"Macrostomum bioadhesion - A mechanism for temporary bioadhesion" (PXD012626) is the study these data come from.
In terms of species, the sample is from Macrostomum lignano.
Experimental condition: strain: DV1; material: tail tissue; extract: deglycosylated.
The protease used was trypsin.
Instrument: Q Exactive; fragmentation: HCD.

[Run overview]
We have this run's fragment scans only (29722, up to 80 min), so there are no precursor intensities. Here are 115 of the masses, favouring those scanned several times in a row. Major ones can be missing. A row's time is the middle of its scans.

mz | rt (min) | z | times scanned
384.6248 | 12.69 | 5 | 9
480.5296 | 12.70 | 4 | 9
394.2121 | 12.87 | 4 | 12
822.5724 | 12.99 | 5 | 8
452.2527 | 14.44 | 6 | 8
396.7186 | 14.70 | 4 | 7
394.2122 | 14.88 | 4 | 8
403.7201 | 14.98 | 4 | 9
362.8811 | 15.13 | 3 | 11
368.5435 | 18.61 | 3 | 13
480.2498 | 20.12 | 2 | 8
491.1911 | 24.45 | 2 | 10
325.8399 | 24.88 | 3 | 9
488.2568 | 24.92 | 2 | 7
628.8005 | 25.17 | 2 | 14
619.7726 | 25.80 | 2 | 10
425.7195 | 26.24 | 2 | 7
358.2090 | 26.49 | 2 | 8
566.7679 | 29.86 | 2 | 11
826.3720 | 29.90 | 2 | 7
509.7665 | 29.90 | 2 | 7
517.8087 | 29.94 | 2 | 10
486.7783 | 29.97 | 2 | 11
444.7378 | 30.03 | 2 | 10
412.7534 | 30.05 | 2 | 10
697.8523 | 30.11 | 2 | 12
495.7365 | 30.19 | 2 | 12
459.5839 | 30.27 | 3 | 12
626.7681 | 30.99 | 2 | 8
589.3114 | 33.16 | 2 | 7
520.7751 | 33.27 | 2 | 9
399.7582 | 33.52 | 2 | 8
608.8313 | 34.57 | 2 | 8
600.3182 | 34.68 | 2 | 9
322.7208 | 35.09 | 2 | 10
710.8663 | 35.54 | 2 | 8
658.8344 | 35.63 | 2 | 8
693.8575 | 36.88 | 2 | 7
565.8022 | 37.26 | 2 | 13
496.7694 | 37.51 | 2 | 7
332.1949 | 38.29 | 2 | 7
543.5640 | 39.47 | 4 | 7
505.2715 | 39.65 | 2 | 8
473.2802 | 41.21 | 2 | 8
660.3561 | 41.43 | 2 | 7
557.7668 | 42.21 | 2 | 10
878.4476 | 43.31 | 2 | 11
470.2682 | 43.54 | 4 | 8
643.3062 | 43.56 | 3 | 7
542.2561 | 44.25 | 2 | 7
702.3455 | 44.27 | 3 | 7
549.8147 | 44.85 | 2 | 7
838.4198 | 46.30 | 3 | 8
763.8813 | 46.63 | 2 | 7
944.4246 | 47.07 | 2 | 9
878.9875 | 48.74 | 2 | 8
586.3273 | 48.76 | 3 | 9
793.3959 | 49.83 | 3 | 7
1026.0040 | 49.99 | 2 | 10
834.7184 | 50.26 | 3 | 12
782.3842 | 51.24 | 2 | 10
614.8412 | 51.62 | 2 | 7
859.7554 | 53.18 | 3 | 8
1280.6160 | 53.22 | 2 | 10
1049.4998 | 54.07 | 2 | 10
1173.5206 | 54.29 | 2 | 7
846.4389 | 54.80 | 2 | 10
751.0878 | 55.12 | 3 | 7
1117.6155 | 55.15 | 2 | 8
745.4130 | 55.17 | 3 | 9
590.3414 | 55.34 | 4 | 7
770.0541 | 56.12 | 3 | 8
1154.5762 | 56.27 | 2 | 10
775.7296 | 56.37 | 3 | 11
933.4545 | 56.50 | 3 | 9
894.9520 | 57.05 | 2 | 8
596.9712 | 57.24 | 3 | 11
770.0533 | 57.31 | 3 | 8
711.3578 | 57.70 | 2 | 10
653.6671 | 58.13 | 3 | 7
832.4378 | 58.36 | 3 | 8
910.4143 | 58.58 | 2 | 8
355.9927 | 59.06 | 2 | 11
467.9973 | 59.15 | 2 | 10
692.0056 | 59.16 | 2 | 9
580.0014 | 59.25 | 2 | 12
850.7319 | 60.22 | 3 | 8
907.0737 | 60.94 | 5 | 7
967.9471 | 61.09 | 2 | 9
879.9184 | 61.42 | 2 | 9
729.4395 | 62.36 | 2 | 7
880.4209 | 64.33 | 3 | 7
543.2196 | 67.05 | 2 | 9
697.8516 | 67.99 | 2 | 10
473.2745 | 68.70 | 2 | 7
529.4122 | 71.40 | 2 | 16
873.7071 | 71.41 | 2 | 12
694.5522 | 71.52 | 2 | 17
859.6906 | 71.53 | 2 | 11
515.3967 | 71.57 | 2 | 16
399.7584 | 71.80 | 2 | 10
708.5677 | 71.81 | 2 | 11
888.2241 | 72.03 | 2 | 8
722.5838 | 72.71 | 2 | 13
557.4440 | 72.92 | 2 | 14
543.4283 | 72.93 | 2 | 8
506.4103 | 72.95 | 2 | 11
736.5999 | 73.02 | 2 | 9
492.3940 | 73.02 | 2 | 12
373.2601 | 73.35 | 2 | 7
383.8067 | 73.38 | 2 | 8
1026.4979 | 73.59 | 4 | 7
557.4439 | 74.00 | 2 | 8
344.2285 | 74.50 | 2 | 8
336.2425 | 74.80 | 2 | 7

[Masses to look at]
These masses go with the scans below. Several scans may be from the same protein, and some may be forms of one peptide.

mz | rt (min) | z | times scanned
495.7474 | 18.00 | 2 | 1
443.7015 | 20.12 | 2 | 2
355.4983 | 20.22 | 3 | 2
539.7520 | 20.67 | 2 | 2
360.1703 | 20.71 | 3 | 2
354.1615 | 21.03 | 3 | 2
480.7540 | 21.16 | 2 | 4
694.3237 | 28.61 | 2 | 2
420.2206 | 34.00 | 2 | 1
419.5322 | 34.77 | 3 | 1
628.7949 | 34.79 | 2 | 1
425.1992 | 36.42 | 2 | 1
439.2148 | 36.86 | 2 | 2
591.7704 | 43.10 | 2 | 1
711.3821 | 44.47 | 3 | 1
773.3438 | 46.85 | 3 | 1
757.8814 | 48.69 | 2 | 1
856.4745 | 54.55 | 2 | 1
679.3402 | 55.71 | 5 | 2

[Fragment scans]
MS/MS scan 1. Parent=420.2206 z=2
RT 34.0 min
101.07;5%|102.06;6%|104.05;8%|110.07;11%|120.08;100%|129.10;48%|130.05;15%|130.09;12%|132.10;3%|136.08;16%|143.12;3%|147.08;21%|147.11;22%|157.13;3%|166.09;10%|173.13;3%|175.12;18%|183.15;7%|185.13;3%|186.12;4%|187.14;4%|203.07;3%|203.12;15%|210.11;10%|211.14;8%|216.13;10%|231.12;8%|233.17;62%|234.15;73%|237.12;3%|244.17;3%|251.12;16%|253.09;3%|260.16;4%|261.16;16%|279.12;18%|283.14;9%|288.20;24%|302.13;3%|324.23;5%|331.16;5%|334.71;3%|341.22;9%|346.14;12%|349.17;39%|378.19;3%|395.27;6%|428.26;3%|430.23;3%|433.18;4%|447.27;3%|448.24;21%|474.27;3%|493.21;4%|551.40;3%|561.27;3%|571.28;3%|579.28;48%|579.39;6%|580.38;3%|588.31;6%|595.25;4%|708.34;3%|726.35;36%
Call: IFMVDSK
Assignment confidence: firm, 99%
Protein: Malic enzyme (A0A1I8I178)
Peak annotations: F immonium 120.08, y2 234.15, a2 233.17, y5 579.28, y1-H2O 129.10, y3 349.17, y6 726.35, y1 147.11, y4 448.24, internal-FM 279.12, internal-FM-CO 251.12, b2 261.16, internal-MV-CO 203.12, y1-NH3 130.09, internal-MVD 346.14, y2-H2O 216.13, internal-MV 231.12, M immonium 104.05, y3-H2O 331.16, internal-FMVD 493.21, internal-MVDS 433.18, internal-DS 203.07, y5-H2O 561.27, internal-FMV 378.19, y6-H2O 708.34, internal-VDS 302.13, y4-H2O 430.23

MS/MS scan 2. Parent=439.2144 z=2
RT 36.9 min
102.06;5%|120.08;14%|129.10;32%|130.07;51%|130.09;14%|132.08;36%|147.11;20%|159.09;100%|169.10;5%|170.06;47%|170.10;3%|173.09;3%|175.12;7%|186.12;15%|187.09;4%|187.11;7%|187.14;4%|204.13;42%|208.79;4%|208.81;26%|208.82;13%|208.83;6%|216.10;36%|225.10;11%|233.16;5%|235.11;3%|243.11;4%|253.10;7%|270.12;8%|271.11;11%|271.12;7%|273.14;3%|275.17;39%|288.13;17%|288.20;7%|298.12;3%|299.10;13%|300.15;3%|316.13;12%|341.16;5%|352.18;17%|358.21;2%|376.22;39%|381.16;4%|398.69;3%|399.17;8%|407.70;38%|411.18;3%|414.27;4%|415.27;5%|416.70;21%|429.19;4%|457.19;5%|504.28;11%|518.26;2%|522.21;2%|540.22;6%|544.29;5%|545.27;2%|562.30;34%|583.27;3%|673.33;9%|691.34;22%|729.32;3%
Call: WEWTAGK
Assignment confidence: firm, 99%
Protein: Calreticulin (BOX15_Mlig004264g3, A0A267FN87)
Peak annotations: W immonium 159.09, y2 204.13, y3 275.17, y4 376.22, y5 562.30, y1-H2O 129.10, y6 691.34, y1 147.11, a2 288.13, y2-H2O 186.12, y1-NH3 130.09, b2 316.13, y6-H2O 673.33, y2-NH3 187.11, y5-H2O 544.29, E immonium 102.06, internal-TA 173.09, b2-H2O 298.12, y5-NH3 2+ 273.14, y5-NH3 545.27, y4-H2O 358.21

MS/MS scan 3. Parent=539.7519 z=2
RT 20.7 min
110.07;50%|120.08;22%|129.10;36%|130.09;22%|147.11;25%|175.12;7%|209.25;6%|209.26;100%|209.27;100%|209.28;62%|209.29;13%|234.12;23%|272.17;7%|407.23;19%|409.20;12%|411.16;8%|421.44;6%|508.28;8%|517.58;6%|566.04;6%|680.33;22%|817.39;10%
Call: NFHGDTPYK
Assignment confidence: firm, 99%
Protein: Calreticulin (BOX15_Mlig004264g3, A0A267FN87)
Peak annotations: H immonium 110.07, y1-H2O 129.10, y1 147.11, a2 234.12, F immonium 120.08, y1-NH3 130.09, y6 680.33, y3 407.23, y7 2+ 409.20, y7 817.39, y4 508.28, internal-HGDT 411.16

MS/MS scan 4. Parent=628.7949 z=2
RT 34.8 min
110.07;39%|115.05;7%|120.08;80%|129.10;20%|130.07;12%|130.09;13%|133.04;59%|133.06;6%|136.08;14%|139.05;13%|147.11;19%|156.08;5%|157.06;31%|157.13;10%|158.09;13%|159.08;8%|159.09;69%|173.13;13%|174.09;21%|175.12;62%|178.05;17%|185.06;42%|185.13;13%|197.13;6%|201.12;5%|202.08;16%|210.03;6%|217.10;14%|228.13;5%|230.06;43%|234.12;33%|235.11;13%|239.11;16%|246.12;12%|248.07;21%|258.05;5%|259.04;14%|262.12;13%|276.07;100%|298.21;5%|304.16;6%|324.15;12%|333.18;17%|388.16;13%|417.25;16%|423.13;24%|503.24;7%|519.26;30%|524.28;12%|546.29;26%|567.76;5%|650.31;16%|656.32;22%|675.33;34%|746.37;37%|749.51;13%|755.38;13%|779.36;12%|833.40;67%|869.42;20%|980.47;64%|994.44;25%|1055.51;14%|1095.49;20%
Call: NSWNVHWGEK
Assignment confidence: firm, 99%
Protein: Cathepsin L (A0A1I8GYX4)
Peak annotations: W immonium 159.09, b2-NH3 185.06, H immonium 110.07, y4 519.26, y5 656.32, a2 174.09, y1-H2O 129.10, y7 869.42, y1 147.11, y3 333.18, b2 202.08, y8 1055.51, y1-NH3 130.09, b3 388.16, y6 755.38
Further peaks fit a co-eluting peptide: C[+57.0215]DFSAEELER, charge 2, m/z 628.27; its peaks: y1 175.12, b2 276.07, y2 304.16, y3 417.25, b3 423.13, y4 546.29, y5 675.33, y6 746.37, y7 833.40, y8 980.47, y9 1095.49

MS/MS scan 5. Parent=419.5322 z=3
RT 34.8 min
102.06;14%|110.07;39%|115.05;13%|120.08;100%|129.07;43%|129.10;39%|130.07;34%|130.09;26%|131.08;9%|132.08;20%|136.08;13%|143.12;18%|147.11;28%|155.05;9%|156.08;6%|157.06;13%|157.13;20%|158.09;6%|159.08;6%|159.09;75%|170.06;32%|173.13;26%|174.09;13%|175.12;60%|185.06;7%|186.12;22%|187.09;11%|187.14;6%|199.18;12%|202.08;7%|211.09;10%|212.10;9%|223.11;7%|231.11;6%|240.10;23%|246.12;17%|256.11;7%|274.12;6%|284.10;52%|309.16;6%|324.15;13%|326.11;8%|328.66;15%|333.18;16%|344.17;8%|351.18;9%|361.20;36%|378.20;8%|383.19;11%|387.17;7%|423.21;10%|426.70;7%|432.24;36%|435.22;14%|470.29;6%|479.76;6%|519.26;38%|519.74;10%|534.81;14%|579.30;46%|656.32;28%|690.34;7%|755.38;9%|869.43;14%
Same neutral mass as scan 4, at another charge and at about the same time. Shared peaks include scan 4's b2, y1, y3, y4, y5, y6 and y7.
Call: NSWNVHWGEK
Assignment confidence: firm, 99%
Protein: Cathepsin L (A0A1I8GYX4)
Peak annotations: W immonium 159.09, y1-H2O 129.10, H immonium 110.07, y4 519.26, y5 656.32, y1 147.11, y1-NH3 130.09, y3 333.18, y5 2+ 328.66, E immonium 102.06, y7 869.43, y7 2+ 435.22, a2 174.09, y8-NH3 2+ 519.74, internal-VHW 423.21, internal-NVH 351.18, y6 755.38, y6 2+ 378.20, b2-NH3 185.06, b2 202.08, y7-NH3 2+ 426.70

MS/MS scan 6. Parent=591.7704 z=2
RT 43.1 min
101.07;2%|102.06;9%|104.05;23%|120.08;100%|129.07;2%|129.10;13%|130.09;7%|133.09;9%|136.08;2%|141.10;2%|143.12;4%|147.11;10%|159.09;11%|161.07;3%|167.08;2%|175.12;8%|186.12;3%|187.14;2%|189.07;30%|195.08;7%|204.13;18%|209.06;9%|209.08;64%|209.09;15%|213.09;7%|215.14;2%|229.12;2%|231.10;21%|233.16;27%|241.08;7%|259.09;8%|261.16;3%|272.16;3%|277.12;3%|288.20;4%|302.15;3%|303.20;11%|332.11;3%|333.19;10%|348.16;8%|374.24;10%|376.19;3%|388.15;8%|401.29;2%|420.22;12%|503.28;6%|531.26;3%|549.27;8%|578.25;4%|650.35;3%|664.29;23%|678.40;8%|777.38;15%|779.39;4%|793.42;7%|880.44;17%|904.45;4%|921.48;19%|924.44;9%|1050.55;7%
Call: EEFLDESWK
Assignment confidence: firm, 99%
Protein: Calreticulin (BOX15_Mlig004264g3, A0A267FN87)
Peak annotations: F immonium 120.08, internal-FL-CO 233.16, y5 664.29, a2 231.10, y6 777.38, y1-H2O 129.10, y3 420.22, W immonium 159.09, y2 333.19, y1 147.11, a1 102.06, y7 924.44, b2 259.09, b3-H2O 388.15, y4 549.27, y1-NH3 130.09, b2-H2O 241.08, internal-FL 261.16, internal-DES 332.11, y4-H2O 531.26, internal-FLD 376.19, internal-EF 277.12, internal-LD 229.12
Further peaks fit a co-eluting peptide: MGLTEFEAVGK, charge 2, m/z 591.30; its peaks: b2 189.07, y2 204.13, b3 302.15, y3 303.20, y4 374.24, y5 503.28, y6 650.35, y7 779.39, y8 880.44, y10 1050.55

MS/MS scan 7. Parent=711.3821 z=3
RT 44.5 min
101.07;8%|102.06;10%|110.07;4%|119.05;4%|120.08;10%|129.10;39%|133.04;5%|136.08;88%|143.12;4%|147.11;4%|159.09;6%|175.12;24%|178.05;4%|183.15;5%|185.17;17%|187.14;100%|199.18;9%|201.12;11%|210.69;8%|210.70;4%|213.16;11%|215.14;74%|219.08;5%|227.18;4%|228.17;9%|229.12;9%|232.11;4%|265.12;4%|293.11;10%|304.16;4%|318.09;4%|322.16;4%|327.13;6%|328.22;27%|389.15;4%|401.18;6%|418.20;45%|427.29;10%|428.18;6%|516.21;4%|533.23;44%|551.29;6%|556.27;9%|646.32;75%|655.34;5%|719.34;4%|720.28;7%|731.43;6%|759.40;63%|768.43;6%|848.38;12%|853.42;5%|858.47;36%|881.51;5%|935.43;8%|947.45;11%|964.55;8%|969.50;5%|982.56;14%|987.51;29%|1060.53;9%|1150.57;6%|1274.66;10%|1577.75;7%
Call: TLIVKPDNTYEVLIDNER
Assignment confidence: firm, 99%
Protein: Calreticulin (BOX15_Mlig004264g3, A0A267FN87)
Peak annotations: a2 187.14, Y immonium 136.08, y5 646.32, b2 215.14, y6 759.40, y3 418.20, y4 533.23, y7 858.47, y8 987.51, b3 328.22, y1 175.12, internal-IV-CO 185.17, b9 982.56, internal-IV 213.16, internal-EV-CO 201.12, b4 427.29, E immonium 102.06, b11 1274.66, internal-YE 293.11, internal-EV 229.12, internal-VK 228.17, internal-LI-CO 199.18, b9-H2O 964.55, y13 1577.75, internal-PDNTYE 720.28, internal-PDNT 428.18, y9 1150.57, internal-PDN 327.13, y3-NH3 401.18, y14 2+ 853.42, y8-H2O 969.50, b8 881.51, internal-TY 265.12, y4-NH3 516.21, internal-LI 227.18, y2 304.16

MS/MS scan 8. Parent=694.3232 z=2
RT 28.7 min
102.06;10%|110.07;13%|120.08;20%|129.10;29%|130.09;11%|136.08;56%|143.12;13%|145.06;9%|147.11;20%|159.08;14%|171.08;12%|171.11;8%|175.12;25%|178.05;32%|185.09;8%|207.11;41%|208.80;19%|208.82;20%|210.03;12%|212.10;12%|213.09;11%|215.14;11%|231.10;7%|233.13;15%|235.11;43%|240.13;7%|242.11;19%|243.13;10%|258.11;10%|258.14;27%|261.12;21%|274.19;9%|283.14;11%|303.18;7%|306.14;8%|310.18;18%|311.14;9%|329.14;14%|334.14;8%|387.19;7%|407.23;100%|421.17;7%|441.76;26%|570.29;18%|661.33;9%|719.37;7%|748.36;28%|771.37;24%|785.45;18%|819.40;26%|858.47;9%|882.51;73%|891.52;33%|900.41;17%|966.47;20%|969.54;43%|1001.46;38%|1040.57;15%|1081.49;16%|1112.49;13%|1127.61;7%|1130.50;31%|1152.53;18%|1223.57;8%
Call: SGIETESNYPYK
Assignment confidence: firm, 99%
Protein: Cathepsin L (A0A1I8GYX4)
Peak annotations: y3 407.23, Y immonium 136.08, y8 1001.46, y9 1130.50, y1-H2O 129.10, b3 258.14, y6 771.37, y1 147.11, y4 570.29, y2 310.18, y7 900.41, y9-H2O 1112.49, y1-NH3 130.09, E immonium 102.06, b2 145.06, b3-H2O 240.13, b4 387.19

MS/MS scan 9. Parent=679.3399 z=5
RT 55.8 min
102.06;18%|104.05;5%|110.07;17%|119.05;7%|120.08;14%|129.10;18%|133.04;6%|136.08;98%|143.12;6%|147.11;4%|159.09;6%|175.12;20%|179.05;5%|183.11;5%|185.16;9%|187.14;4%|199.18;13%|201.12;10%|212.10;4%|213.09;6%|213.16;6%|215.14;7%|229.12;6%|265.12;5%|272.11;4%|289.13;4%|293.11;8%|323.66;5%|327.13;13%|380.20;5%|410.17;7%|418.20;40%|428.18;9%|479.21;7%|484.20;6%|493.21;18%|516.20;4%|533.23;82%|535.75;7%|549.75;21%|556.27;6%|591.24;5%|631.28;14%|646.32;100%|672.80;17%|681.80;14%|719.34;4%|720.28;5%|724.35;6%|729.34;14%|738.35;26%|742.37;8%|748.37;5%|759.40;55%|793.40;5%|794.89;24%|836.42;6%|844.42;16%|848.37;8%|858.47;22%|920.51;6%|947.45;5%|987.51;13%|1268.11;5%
Relative to scan 7, the neutral mass is about 1260.54 Da heavier. Recurring here: that scan's y1, y3, y4, y5, y6, y7 and y8.
Call: C[+57.0215]KDDELSHLYTLIVKPDNTYEVLIDNER
Assignment confidence: firm, 98%
Protein: Calreticulin (BOX15_Mlig004264g3, A0A267FN87)
Peak annotations: y5 646.32, Y immonium 136.08, y4 533.23, y6 759.40, y3 418.20, b12 2+ 738.35, b13 2+ 794.89, y7 858.47, b9 2+ 549.75, y1 175.12, E immonium 102.06, b8 2+ 493.21, H immonium 110.07, b11-H2O 2+ 672.80, b14 2+ 844.42, b11 2+ 681.80, b12-H2O 2+ 729.34, b10 2+ 631.28, y8 987.51, internal-PDN 327.13, internal-LS 201.12, internal-PDNT 428.18, internal-IV-CO 185.16, y6-NH3 742.37, internal-YE 293.11, internal-TL 215.14, internal-EV 229.12, internal-IV 213.16, b8-H2O 2+ 484.20, internal-PD 213.09, a1 133.04, y5 2+ 323.66, b19 3+ 748.37, internal-YT 265.12, internal-LS-H2O 183.11, b21 2+ 1268.11, internal-PDNTYE 720.28, internal-PDNTY 591.24, y6 2+ 380.20, b2 289.13, internal-TL-CO 187.14, b2-NH3 272.11, y4-NH3 516.20

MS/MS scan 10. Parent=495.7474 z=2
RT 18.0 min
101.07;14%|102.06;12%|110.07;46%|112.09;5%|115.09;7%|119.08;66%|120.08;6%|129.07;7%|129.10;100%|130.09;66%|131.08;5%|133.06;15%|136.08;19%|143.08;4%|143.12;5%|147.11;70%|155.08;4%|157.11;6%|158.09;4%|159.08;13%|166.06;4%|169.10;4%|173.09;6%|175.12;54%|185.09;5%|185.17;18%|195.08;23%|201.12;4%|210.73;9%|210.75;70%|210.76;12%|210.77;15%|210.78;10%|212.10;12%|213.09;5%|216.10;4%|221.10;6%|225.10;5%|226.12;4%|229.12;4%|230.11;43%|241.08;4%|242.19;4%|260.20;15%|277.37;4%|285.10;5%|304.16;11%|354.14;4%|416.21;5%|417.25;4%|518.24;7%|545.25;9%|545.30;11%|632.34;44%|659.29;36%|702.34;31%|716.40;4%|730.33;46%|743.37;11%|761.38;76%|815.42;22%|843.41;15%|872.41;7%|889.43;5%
Call: TQESQLER
Assignment confidence: firm, 99%
Protein: Malic enzyme (A0A1I8I178)
Peak annotations: y6 761.38, y1 175.12, y5 632.34, b2 230.11, Q immonium 101.07, E immonium 102.06, b2-H2O 212.10, y6-H2O 743.37, y4 545.30, y2 304.16, y7-NH3 872.41, y1-H2O 157.11, R-NH3 immonium 112.09, b2-NH3 213.09, y7 889.43, y1-NH3 158.09, y3 417.25

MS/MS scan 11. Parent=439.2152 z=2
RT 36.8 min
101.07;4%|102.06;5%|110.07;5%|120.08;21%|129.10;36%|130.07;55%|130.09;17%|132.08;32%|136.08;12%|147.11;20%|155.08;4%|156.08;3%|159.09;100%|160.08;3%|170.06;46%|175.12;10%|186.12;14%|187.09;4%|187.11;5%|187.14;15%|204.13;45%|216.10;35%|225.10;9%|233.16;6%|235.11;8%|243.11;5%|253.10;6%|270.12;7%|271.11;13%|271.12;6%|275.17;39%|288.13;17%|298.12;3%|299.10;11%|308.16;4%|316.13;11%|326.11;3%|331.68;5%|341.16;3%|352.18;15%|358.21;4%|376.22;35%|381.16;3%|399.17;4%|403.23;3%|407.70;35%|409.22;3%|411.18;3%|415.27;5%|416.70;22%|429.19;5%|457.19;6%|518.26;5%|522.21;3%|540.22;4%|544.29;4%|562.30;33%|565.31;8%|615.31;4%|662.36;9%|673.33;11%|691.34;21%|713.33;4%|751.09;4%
The same precursor as scan 2 and at about the same time. Recurring here: that scan's b2, y1, y2, y3, y4, y5 and y6.
Call: WEWTAGK
Assignment confidence: firm, 99%
Protein: Calreticulin (BOX15_Mlig004264g3, A0A267FN87)
Peak annotations: W immonium 159.09, y2 204.13, y3 275.17, y1-H2O 129.10, y4 376.22, y5 562.30, y6 691.34, y1 147.11, y1-NH3 130.09, a2 288.13, y2-H2O 186.12, b2 316.13, y6-H2O 673.33, E immonium 102.06, y2-NH3 187.11, y5-H2O 544.29, y4-H2O 358.21, b2-H2O 298.12

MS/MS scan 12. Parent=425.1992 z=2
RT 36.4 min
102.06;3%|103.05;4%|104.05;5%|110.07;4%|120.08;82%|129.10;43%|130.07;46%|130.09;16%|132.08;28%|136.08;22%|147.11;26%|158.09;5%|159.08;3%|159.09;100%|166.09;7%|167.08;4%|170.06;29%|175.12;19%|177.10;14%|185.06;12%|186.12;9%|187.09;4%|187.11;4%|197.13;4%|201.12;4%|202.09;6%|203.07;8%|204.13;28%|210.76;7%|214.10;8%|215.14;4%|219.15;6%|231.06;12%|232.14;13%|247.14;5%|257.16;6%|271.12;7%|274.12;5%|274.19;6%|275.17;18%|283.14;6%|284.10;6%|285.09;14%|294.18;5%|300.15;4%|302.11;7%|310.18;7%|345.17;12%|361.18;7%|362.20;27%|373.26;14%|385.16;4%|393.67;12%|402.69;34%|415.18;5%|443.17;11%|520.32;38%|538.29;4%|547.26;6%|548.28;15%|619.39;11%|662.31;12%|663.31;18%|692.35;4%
Call: WDWSAGK
Assignment confidence: firm, 99%
Protein: a variant or close relative of Calreticulin (BOX15_Mlig004264g3, A0A267FN87)
Peak annotations: W immonium 159.09, y1-H2O 129.10, y2 204.13, y4 362.20, y1 147.11, y6 663.31, y3 275.17, y1-NH3 130.09, y5 548.28, y4-NH3 345.17, y2-H2O 186.12, b2 302.11, y3-H2O 257.16, b2-H2O 284.10, a2 274.12, y2-NH3 187.11

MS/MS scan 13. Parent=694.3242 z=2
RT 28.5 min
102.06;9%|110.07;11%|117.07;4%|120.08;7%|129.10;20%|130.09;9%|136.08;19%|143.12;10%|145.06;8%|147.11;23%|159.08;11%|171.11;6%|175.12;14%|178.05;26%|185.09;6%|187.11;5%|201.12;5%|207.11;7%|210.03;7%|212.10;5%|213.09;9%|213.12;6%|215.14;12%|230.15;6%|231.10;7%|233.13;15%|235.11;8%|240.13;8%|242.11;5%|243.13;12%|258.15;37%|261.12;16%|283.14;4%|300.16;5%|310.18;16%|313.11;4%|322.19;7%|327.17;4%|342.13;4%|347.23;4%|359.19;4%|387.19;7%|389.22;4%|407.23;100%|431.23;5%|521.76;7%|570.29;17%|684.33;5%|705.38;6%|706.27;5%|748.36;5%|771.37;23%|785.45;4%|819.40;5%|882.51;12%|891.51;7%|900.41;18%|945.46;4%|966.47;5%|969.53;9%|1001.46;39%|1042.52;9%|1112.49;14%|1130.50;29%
The same precursor as scan 8 and at about the same time. Recurring here: that scan's y1, y2, y3, y4, y6, y7, y8 and y9.
Call: SGIETESNYPYK
Assignment confidence: firm, 99%
Protein: Cathepsin L (A0A1I8GYX4)
Peak annotations: y3 407.23, y8 1001.46, b3 258.15, y9 1130.50, y1 147.11, y6 771.37, y1-H2O 129.10, Y immonium 136.08, y7 900.41, y4 570.29, y2 310.18, internal-YP 261.12, internal-YP-CO 233.13, y9-H2O 1112.49, internal-IE-CO 215.14, internal-IE 243.13, internal-GI-CO 143.12, E immonium 102.06, y1-NH3 130.09, internal-ET-H2O 213.09, b3-H2O 240.13, b2 145.06, internal-ET 231.10, b4 387.19, a3 230.15, internal-GI 171.11, y5 684.33, internal-GIE 300.16, a4 359.19, y3-H2O 389.22, a2 117.07

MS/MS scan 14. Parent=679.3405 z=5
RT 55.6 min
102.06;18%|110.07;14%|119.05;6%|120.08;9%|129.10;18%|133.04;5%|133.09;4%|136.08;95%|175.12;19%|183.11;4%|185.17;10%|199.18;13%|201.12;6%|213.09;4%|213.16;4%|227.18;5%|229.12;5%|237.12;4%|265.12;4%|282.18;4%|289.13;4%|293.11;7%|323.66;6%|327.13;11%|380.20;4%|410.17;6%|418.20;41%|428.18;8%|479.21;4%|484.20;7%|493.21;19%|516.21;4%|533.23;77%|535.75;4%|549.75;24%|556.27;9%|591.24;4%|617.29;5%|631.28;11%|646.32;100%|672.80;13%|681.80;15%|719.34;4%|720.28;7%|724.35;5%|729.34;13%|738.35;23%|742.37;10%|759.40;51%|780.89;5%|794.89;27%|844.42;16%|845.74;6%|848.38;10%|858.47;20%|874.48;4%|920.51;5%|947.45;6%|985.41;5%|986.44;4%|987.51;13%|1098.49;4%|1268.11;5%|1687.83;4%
Same precursor as scan 9 and at about the same time. The peaks in common include scan 9's y3, y4, y5, y5 2+, y6, y6 2+, y7 and y8.
Call: C[+57.0215]KDDELSHLYTLIVKPDNTYEVLIDNER
Assignment confidence: firm, 98%
Protein: Calreticulin (BOX15_Mlig004264g3, A0A267FN87)
Peak annotations: y5 646.32, Y immonium 136.08, y4 533.23, y6 759.40, y3 418.20, b13 2+ 794.89, b9 2+ 549.75, b12 2+ 738.35, y7 858.47, y1 175.12, b8 2+ 493.21, E immonium 102.06, b14 2+ 844.42, b11 2+ 681.80, H immonium 110.07, b12-H2O 2+ 729.34, y8 987.51, internal-LI-CO 199.18, b11-H2O 2+ 672.80, b10 2+ 631.28, internal-PDN 327.13, internal-IV-CO 185.17, y6-NH3 742.37, internal-PDNT 428.18, internal-YE 293.11, internal-PDNTYE 720.28, b8-H2O 2+ 484.20, b21 3+ 845.74, internal-LS 201.12, y5 2+ 323.66, internal-LI 227.18, b8 985.41, a1 133.04, b21 2+ 1268.11, internal-EV 229.12, y4-NH3 516.21, b14 1687.83, internal-PD 213.09, internal-IV 213.16, b2 289.13, internal-YT-CO 237.12, y6 2+ 380.20, internal-LS-H2O 183.11, internal-YT 265.12, b9 1098.49, internal-PDNTY 591.24

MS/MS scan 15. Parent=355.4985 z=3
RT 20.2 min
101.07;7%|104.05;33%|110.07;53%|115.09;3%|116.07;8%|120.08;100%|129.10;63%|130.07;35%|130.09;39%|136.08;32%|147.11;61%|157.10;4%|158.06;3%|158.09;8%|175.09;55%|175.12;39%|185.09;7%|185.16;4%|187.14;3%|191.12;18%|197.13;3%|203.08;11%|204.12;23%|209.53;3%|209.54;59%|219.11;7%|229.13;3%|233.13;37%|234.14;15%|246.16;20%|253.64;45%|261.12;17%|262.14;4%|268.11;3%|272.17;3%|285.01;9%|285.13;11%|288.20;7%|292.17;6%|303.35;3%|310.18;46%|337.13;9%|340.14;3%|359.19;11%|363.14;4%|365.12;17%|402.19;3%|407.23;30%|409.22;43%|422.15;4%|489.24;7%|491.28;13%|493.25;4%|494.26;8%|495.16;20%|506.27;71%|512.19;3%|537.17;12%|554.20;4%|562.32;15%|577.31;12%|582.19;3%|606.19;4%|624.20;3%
Call: NFHGDSPYK
Assignment confidence: fair, 80%
Could also be: anything else, speculative, 20%
Protein: a variant or close relative of Calreticulin (BOX15_Mlig004264g3, A0A267FN87), if the peptide is right
Peak annotations: F immonium 120.08, y1-H2O 129.10, y1 147.11, H immonium 110.07, y2 310.18, y1-NH3 130.09, Y immonium 136.08, y3 407.23, y3 2+ 204.12, y4 494.26, y2-H2O 292.17, b5-NH3 554.20, y7 2+ 402.19

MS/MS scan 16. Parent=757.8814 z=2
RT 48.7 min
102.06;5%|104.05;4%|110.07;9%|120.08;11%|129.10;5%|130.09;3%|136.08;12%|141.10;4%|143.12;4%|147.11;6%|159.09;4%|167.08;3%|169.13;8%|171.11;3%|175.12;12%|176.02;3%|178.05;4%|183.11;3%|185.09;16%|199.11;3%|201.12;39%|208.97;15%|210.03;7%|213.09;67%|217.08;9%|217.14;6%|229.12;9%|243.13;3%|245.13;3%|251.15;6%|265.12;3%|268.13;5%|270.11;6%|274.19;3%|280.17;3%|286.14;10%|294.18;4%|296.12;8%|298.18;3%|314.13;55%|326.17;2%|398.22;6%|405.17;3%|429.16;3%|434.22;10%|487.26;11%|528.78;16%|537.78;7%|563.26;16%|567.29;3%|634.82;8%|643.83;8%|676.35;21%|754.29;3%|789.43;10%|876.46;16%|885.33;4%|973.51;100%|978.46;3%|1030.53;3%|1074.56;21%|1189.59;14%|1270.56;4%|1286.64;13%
Call: DLPDTPSLLEC[+57.0215]VR
Assignment confidence: firm, 99%
Protein: Malic enzyme (A0A1I8I178)
Peak annotations: y8 973.51, internal-PD 213.09, internal-PDT 314.13, a2 201.12, y5 676.35, y9 1074.56, y4 563.26, internal-PS 185.09, y9-H2O 2+ 528.78, y7 876.46, y10 1189.59, y11 1286.64, y1 175.12, y8 2+ 487.26, y6 789.43, internal-TPS 286.14, y3 434.22, internal-DT 217.08, b2 229.12, y11 2+ 643.83, y11-H2O 2+ 634.82, internal-PDT-H2O 296.12, y9 2+ 537.78, internal-TPS-H2O 268.13, E immonium 102.06, a3 298.18, internal-TP 199.11, internal-TP-CO 171.11, y2 274.19, internal-LE 243.13, internal-PS-H2O 167.08, b3 326.17

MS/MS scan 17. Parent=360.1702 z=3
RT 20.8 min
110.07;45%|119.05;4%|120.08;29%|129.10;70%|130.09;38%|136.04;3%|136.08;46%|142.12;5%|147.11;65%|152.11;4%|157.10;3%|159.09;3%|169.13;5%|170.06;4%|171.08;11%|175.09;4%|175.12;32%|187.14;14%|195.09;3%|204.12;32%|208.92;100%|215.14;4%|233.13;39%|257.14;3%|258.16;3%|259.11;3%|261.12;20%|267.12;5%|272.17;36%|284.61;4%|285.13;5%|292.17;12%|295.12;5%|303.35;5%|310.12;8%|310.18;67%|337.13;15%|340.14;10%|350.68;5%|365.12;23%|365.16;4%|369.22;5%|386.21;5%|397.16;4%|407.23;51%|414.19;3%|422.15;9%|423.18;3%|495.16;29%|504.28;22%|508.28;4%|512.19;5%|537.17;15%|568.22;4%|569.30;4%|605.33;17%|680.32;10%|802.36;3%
Same neutral mass as scan 3, at another charge and at about the same time. The peaks in common include scan 3's y1, y3, y4 and y6.
Call: NFHGDTPYK
Assignment confidence: firm, 98%
Protein: Calreticulin (BOX15_Mlig004264g3, A0A267FN87)
Peak annotations: y1-H2O 129.10, y2 310.18, y1 147.11, y3 407.23, Y immonium 136.08, H immonium 110.07, y1-NH3 130.09, y3 2+ 204.12, F immonium 120.08, y2-H2O 292.17, y6 680.32, internal-HGD 310.12, y4 508.28

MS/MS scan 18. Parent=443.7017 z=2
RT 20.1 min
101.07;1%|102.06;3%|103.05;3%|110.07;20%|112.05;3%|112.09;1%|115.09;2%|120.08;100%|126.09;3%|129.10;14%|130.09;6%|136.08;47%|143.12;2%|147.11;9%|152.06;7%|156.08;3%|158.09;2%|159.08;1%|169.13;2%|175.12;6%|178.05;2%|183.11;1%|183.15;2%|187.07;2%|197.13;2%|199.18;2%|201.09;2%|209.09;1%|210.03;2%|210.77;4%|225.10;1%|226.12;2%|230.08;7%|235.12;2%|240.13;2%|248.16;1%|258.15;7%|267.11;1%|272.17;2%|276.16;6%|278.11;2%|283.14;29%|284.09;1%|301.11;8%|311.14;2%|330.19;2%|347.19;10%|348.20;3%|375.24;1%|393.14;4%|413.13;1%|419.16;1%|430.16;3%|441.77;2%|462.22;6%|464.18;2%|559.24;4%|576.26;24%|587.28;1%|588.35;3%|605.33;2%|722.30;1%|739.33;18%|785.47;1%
Call: FYNDAEK
Assignment confidence: firm, 99%
Protein: Calreticulin (BOX15_Mlig004264g3, A0A267FN87)
Peak annotations: F immonium 120.08, Y immonium 136.08, a2 283.14, y5 576.26, y6 739.33, y1-H2O 129.10, y3 347.19, y1 147.11, internal-NDA 301.11, internal-ND 230.08, y2-H2O 258.15, y2 276.16, y4 462.22, y1-NH3 130.09, internal-YND 393.14, y5-NH3 559.24, internal-NDAE 430.16, E immonium 102.06, internal-YN 278.11, b2 311.14, internal-AE 201.09, internal-DA 187.07, internal-YNDA 464.18, internal-DA-CO 159.08, y6-NH3 722.30

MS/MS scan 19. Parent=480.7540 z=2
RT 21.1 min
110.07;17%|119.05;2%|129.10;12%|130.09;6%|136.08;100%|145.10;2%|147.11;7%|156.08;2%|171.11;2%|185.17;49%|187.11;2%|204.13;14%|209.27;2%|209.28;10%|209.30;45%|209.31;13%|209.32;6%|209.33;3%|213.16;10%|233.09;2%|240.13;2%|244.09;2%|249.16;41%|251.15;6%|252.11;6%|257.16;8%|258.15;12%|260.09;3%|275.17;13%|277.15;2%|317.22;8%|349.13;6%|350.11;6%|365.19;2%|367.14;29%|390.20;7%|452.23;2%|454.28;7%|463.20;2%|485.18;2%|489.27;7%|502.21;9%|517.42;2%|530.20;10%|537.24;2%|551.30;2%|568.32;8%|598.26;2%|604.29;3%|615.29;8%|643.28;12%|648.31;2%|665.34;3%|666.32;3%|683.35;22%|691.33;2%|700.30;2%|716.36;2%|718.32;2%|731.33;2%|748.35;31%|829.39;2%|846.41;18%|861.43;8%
Call: VLGSDVDQK
Assignment confidence: firm, 99%
Protein: Calreticulin (BOX15_Mlig004264g3, A0A267FN87)
Peak annotations: a2 185.17, y7 748.35, y2 275.17, y1-H2O 129.10, y2-NH3 258.15, b2 213.16, y2-H2O 257.16, y8 861.43, y3 390.20, y1 147.11, y4 489.27, y1-NH3 130.09, internal-GSD 260.09, y5 604.29, y6 691.33, y7-NH3 731.33

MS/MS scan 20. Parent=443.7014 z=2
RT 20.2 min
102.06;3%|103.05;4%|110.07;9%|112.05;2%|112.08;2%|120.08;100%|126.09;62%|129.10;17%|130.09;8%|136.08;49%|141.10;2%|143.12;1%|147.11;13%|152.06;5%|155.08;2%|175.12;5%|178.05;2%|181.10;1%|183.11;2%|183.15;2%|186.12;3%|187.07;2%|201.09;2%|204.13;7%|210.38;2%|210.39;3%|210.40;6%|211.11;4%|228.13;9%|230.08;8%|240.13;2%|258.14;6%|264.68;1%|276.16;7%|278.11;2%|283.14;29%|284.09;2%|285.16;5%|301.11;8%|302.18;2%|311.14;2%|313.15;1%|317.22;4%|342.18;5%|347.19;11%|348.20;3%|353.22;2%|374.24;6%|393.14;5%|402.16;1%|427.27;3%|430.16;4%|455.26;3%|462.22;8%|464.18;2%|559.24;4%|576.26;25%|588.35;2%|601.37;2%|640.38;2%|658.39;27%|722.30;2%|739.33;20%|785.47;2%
The same precursor as scan 18 and at about the same time. The peaks in common include that scan's b2, y1, y2, y3, y4, y5 and y6.
Call: FYNDAEK
Assignment confidence: firm, 99%
Protein: Calreticulin (BOX15_Mlig004264g3, A0A267FN87)
Peak annotations: F immonium 120.08, Y immonium 136.08, a2 283.14, y5 576.26, y6 739.33, y1-H2O 129.10, y1 147.11, y3 347.19, internal-NDA 301.11, y1-NH3 130.09, y4 462.22, internal-ND 230.08, y2 276.16, y2-H2O 258.14, internal-YND 393.14, y5-NH3 559.24, internal-NDAE 430.16, E immonium 102.06, b2 311.14, internal-AE 201.09, internal-YN 278.11, y6-NH3 722.30, internal-YNDA 464.18, internal-DA 187.07

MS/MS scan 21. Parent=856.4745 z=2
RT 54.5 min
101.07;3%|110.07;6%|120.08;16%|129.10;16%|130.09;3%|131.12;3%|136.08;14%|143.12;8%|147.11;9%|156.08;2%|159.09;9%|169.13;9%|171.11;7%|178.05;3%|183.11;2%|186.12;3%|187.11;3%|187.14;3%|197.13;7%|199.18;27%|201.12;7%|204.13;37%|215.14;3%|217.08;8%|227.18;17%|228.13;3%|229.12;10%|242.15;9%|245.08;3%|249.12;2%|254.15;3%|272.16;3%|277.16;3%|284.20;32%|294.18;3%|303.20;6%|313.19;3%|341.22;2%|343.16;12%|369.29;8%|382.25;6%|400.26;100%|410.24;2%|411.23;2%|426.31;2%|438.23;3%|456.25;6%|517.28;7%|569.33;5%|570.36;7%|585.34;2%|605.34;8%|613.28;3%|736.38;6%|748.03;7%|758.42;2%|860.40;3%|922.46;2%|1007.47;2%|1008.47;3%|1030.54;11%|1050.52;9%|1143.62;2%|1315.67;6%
Call: ILGLGDLGTNGMGIPVGK
Assignment confidence: firm, 99%
Protein: Malic enzyme (A0A1I8I178)
Peak annotations: y4 400.26, y2 204.13, b3 284.20, a2 199.18, b2 227.18, y1-H2O 129.10, internal-GLGD 343.16, y11 1030.54, internal-DL 229.12, internal-PV-CO 169.13, y1 147.11, internal-LG-CO 143.12, internal-PV 197.13, internal-DL-CO 201.12, y6 570.36, internal-LG 171.11, y3 303.20, y14 1315.67, y4-H2O 382.25, b6 569.33, internal-GLG 228.13, internal-LGT 272.16, internal-PVG 254.15, y1-NH3 130.09, y2-NH3 187.11, y2-H2O 186.12, y12 1143.62, internal-LGLG 341.22, y8 758.42

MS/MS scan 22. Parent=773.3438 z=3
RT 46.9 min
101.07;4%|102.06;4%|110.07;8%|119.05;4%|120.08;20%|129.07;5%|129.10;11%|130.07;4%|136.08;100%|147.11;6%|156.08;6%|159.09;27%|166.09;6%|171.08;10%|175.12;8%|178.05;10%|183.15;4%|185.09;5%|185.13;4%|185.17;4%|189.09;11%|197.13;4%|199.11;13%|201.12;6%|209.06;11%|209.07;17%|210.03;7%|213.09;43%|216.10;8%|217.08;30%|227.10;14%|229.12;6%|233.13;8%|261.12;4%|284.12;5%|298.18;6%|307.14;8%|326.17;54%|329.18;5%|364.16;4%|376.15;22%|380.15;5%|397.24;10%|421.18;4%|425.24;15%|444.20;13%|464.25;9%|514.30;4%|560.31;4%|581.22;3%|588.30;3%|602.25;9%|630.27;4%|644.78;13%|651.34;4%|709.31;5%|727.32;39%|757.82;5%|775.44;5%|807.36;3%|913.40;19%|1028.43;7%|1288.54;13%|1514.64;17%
Call: TDYPDIVPEPYDWPADHC[+57.0215]K
Assignment confidence: firm, 99%
Protein: Malic enzyme (A0A1I8I178)
Peak annotations: Y immonium 136.08, internal-PDI 326.17, internal-PD 213.09, y6 727.32, b2 217.08, W immonium 159.09, internal-DYP 376.15, y7 913.40, y12 1514.64, internal-PDIV 425.24, internal-PE 227.10, y10 1288.54, internal-PE-CO 199.11, y10 2+ 644.78, y3 444.20, y1-H2O 129.10, a2 189.09, internal-PEPYD 602.25, H immonium 110.07, internal-YP-CO 233.13, y2 307.14, y8 1028.43, internal-DI-CO 201.12, internal-DI 229.12, y1 147.11, b3 380.15, y12 2+ 757.82, internal-PD-CO 185.09, internal-PAD 284.12, internal-YP 261.12, y6 2+ 364.16, y5 630.27, internal-PDIVPE 651.34, internal-VP 197.13, internal-PADH 421.18, E immonium 102.06, internal-PADHC[+57.0215] 581.22, y13 2+ 807.36

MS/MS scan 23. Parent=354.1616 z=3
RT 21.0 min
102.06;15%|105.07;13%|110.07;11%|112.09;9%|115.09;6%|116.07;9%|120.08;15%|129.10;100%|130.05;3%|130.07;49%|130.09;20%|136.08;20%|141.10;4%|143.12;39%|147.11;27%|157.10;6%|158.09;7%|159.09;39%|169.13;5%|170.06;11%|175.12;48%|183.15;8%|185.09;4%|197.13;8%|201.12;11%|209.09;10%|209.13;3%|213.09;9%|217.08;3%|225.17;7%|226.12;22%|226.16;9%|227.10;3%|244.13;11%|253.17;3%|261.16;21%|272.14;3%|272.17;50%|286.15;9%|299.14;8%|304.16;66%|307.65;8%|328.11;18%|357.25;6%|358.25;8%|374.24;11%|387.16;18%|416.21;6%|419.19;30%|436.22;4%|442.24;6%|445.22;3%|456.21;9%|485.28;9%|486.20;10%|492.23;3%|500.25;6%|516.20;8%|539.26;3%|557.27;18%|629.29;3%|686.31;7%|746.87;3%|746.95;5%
Call: KPDDWDER
Assignment confidence: firm, 99%
Protein: Calreticulin (BOX15_Mlig004264g3, A0A267FN87)
Peak annotations: y2 304.16, y1 175.12, W immonium 159.09, y3 419.19, internal-PDD 328.11, E immonium 102.06, b2-NH3 2+ 105.07, y2-H2O 286.15, b4 456.21, R-NH3 immonium 112.09, b2 226.16, y1-NH3 158.09, b2-NH3 209.13

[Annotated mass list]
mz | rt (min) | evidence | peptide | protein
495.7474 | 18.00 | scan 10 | TQESQLER | Malic enzyme (A0A1I8I178)
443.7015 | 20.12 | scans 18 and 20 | FYNDAEK | Calreticulin (A0A267FN87)
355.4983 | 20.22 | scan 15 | NFHGDSPYK (uncertain) | a variant or close relative of Calreticulin (A0A267FN87), if the peptide is right
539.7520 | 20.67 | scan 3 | NFHGDTPYK | Calreticulin (A0A267FN87)
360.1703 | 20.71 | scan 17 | NFHGDTPYK | Calreticulin (A0A267FN87)
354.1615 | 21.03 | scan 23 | KPDDWDER | Calreticulin (A0A267FN87)
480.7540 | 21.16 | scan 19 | VLGSDVDQK | Calreticulin (A0A267FN87)
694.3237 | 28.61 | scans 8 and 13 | SGIETESNYPYK | Cathepsin L (A0A1I8GYX4)
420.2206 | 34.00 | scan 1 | IFMVDSK | Malic enzyme (A0A1I8I178)
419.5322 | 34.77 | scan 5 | NSWNVHWGEK | Cathepsin L (A0A1I8GYX4)
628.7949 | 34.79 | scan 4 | NSWNVHWGEK | Cathepsin L (A0A1I8GYX4)
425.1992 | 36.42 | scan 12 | WDWSAGK | a variant or close relative of Calreticulin (A0A267FN87)
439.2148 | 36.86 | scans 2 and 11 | WEWTAGK | Calreticulin (A0A267FN87)
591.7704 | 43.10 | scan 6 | EEFLDESWK | Calreticulin (A0A267FN87)
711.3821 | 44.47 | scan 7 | TLIVKPDNTYEVLIDNER | Calreticulin (A0A267FN87)
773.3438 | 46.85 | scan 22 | TDYPDIVPEPYDWPADHC[+57.0215]K | Malic enzyme (A0A1I8I178)
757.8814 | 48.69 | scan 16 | DLPDTPSLLEC[+57.0215]VR | Malic enzyme (A0A1I8I178)
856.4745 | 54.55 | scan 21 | ILGLGDLGTNGMGIPVGK | Malic enzyme (A0A1I8I178)
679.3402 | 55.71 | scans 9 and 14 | C[+57.0215]KDDELSHLYTLIVKPDNTYEVLIDNER | Calreticulin (A0A267FN87)

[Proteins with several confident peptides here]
- Scans 1, 10, 16, 21 and 22: 5 peptides of Malic enzyme (A0A1I8I178). These scans cover residues 89-96, 195-212, 365-371, 391-403 and 575-593 of its 595 residues.
- Scans 2, 3, 6, 7, 9, 11, 12, 14, 17, 18, 19, 20 and 23: 9 peptides of Calreticulin (BOX15_Mlig004264g3, A0A267FN87) or of its close relatives. Scan 15 may belong here too.
- Scans 4, 5, 8 and 13: 2 peptides of Cathepsin L (A0A1I8GYX4). These scans cover residues 278-289 and 382-391 of its 415 residues.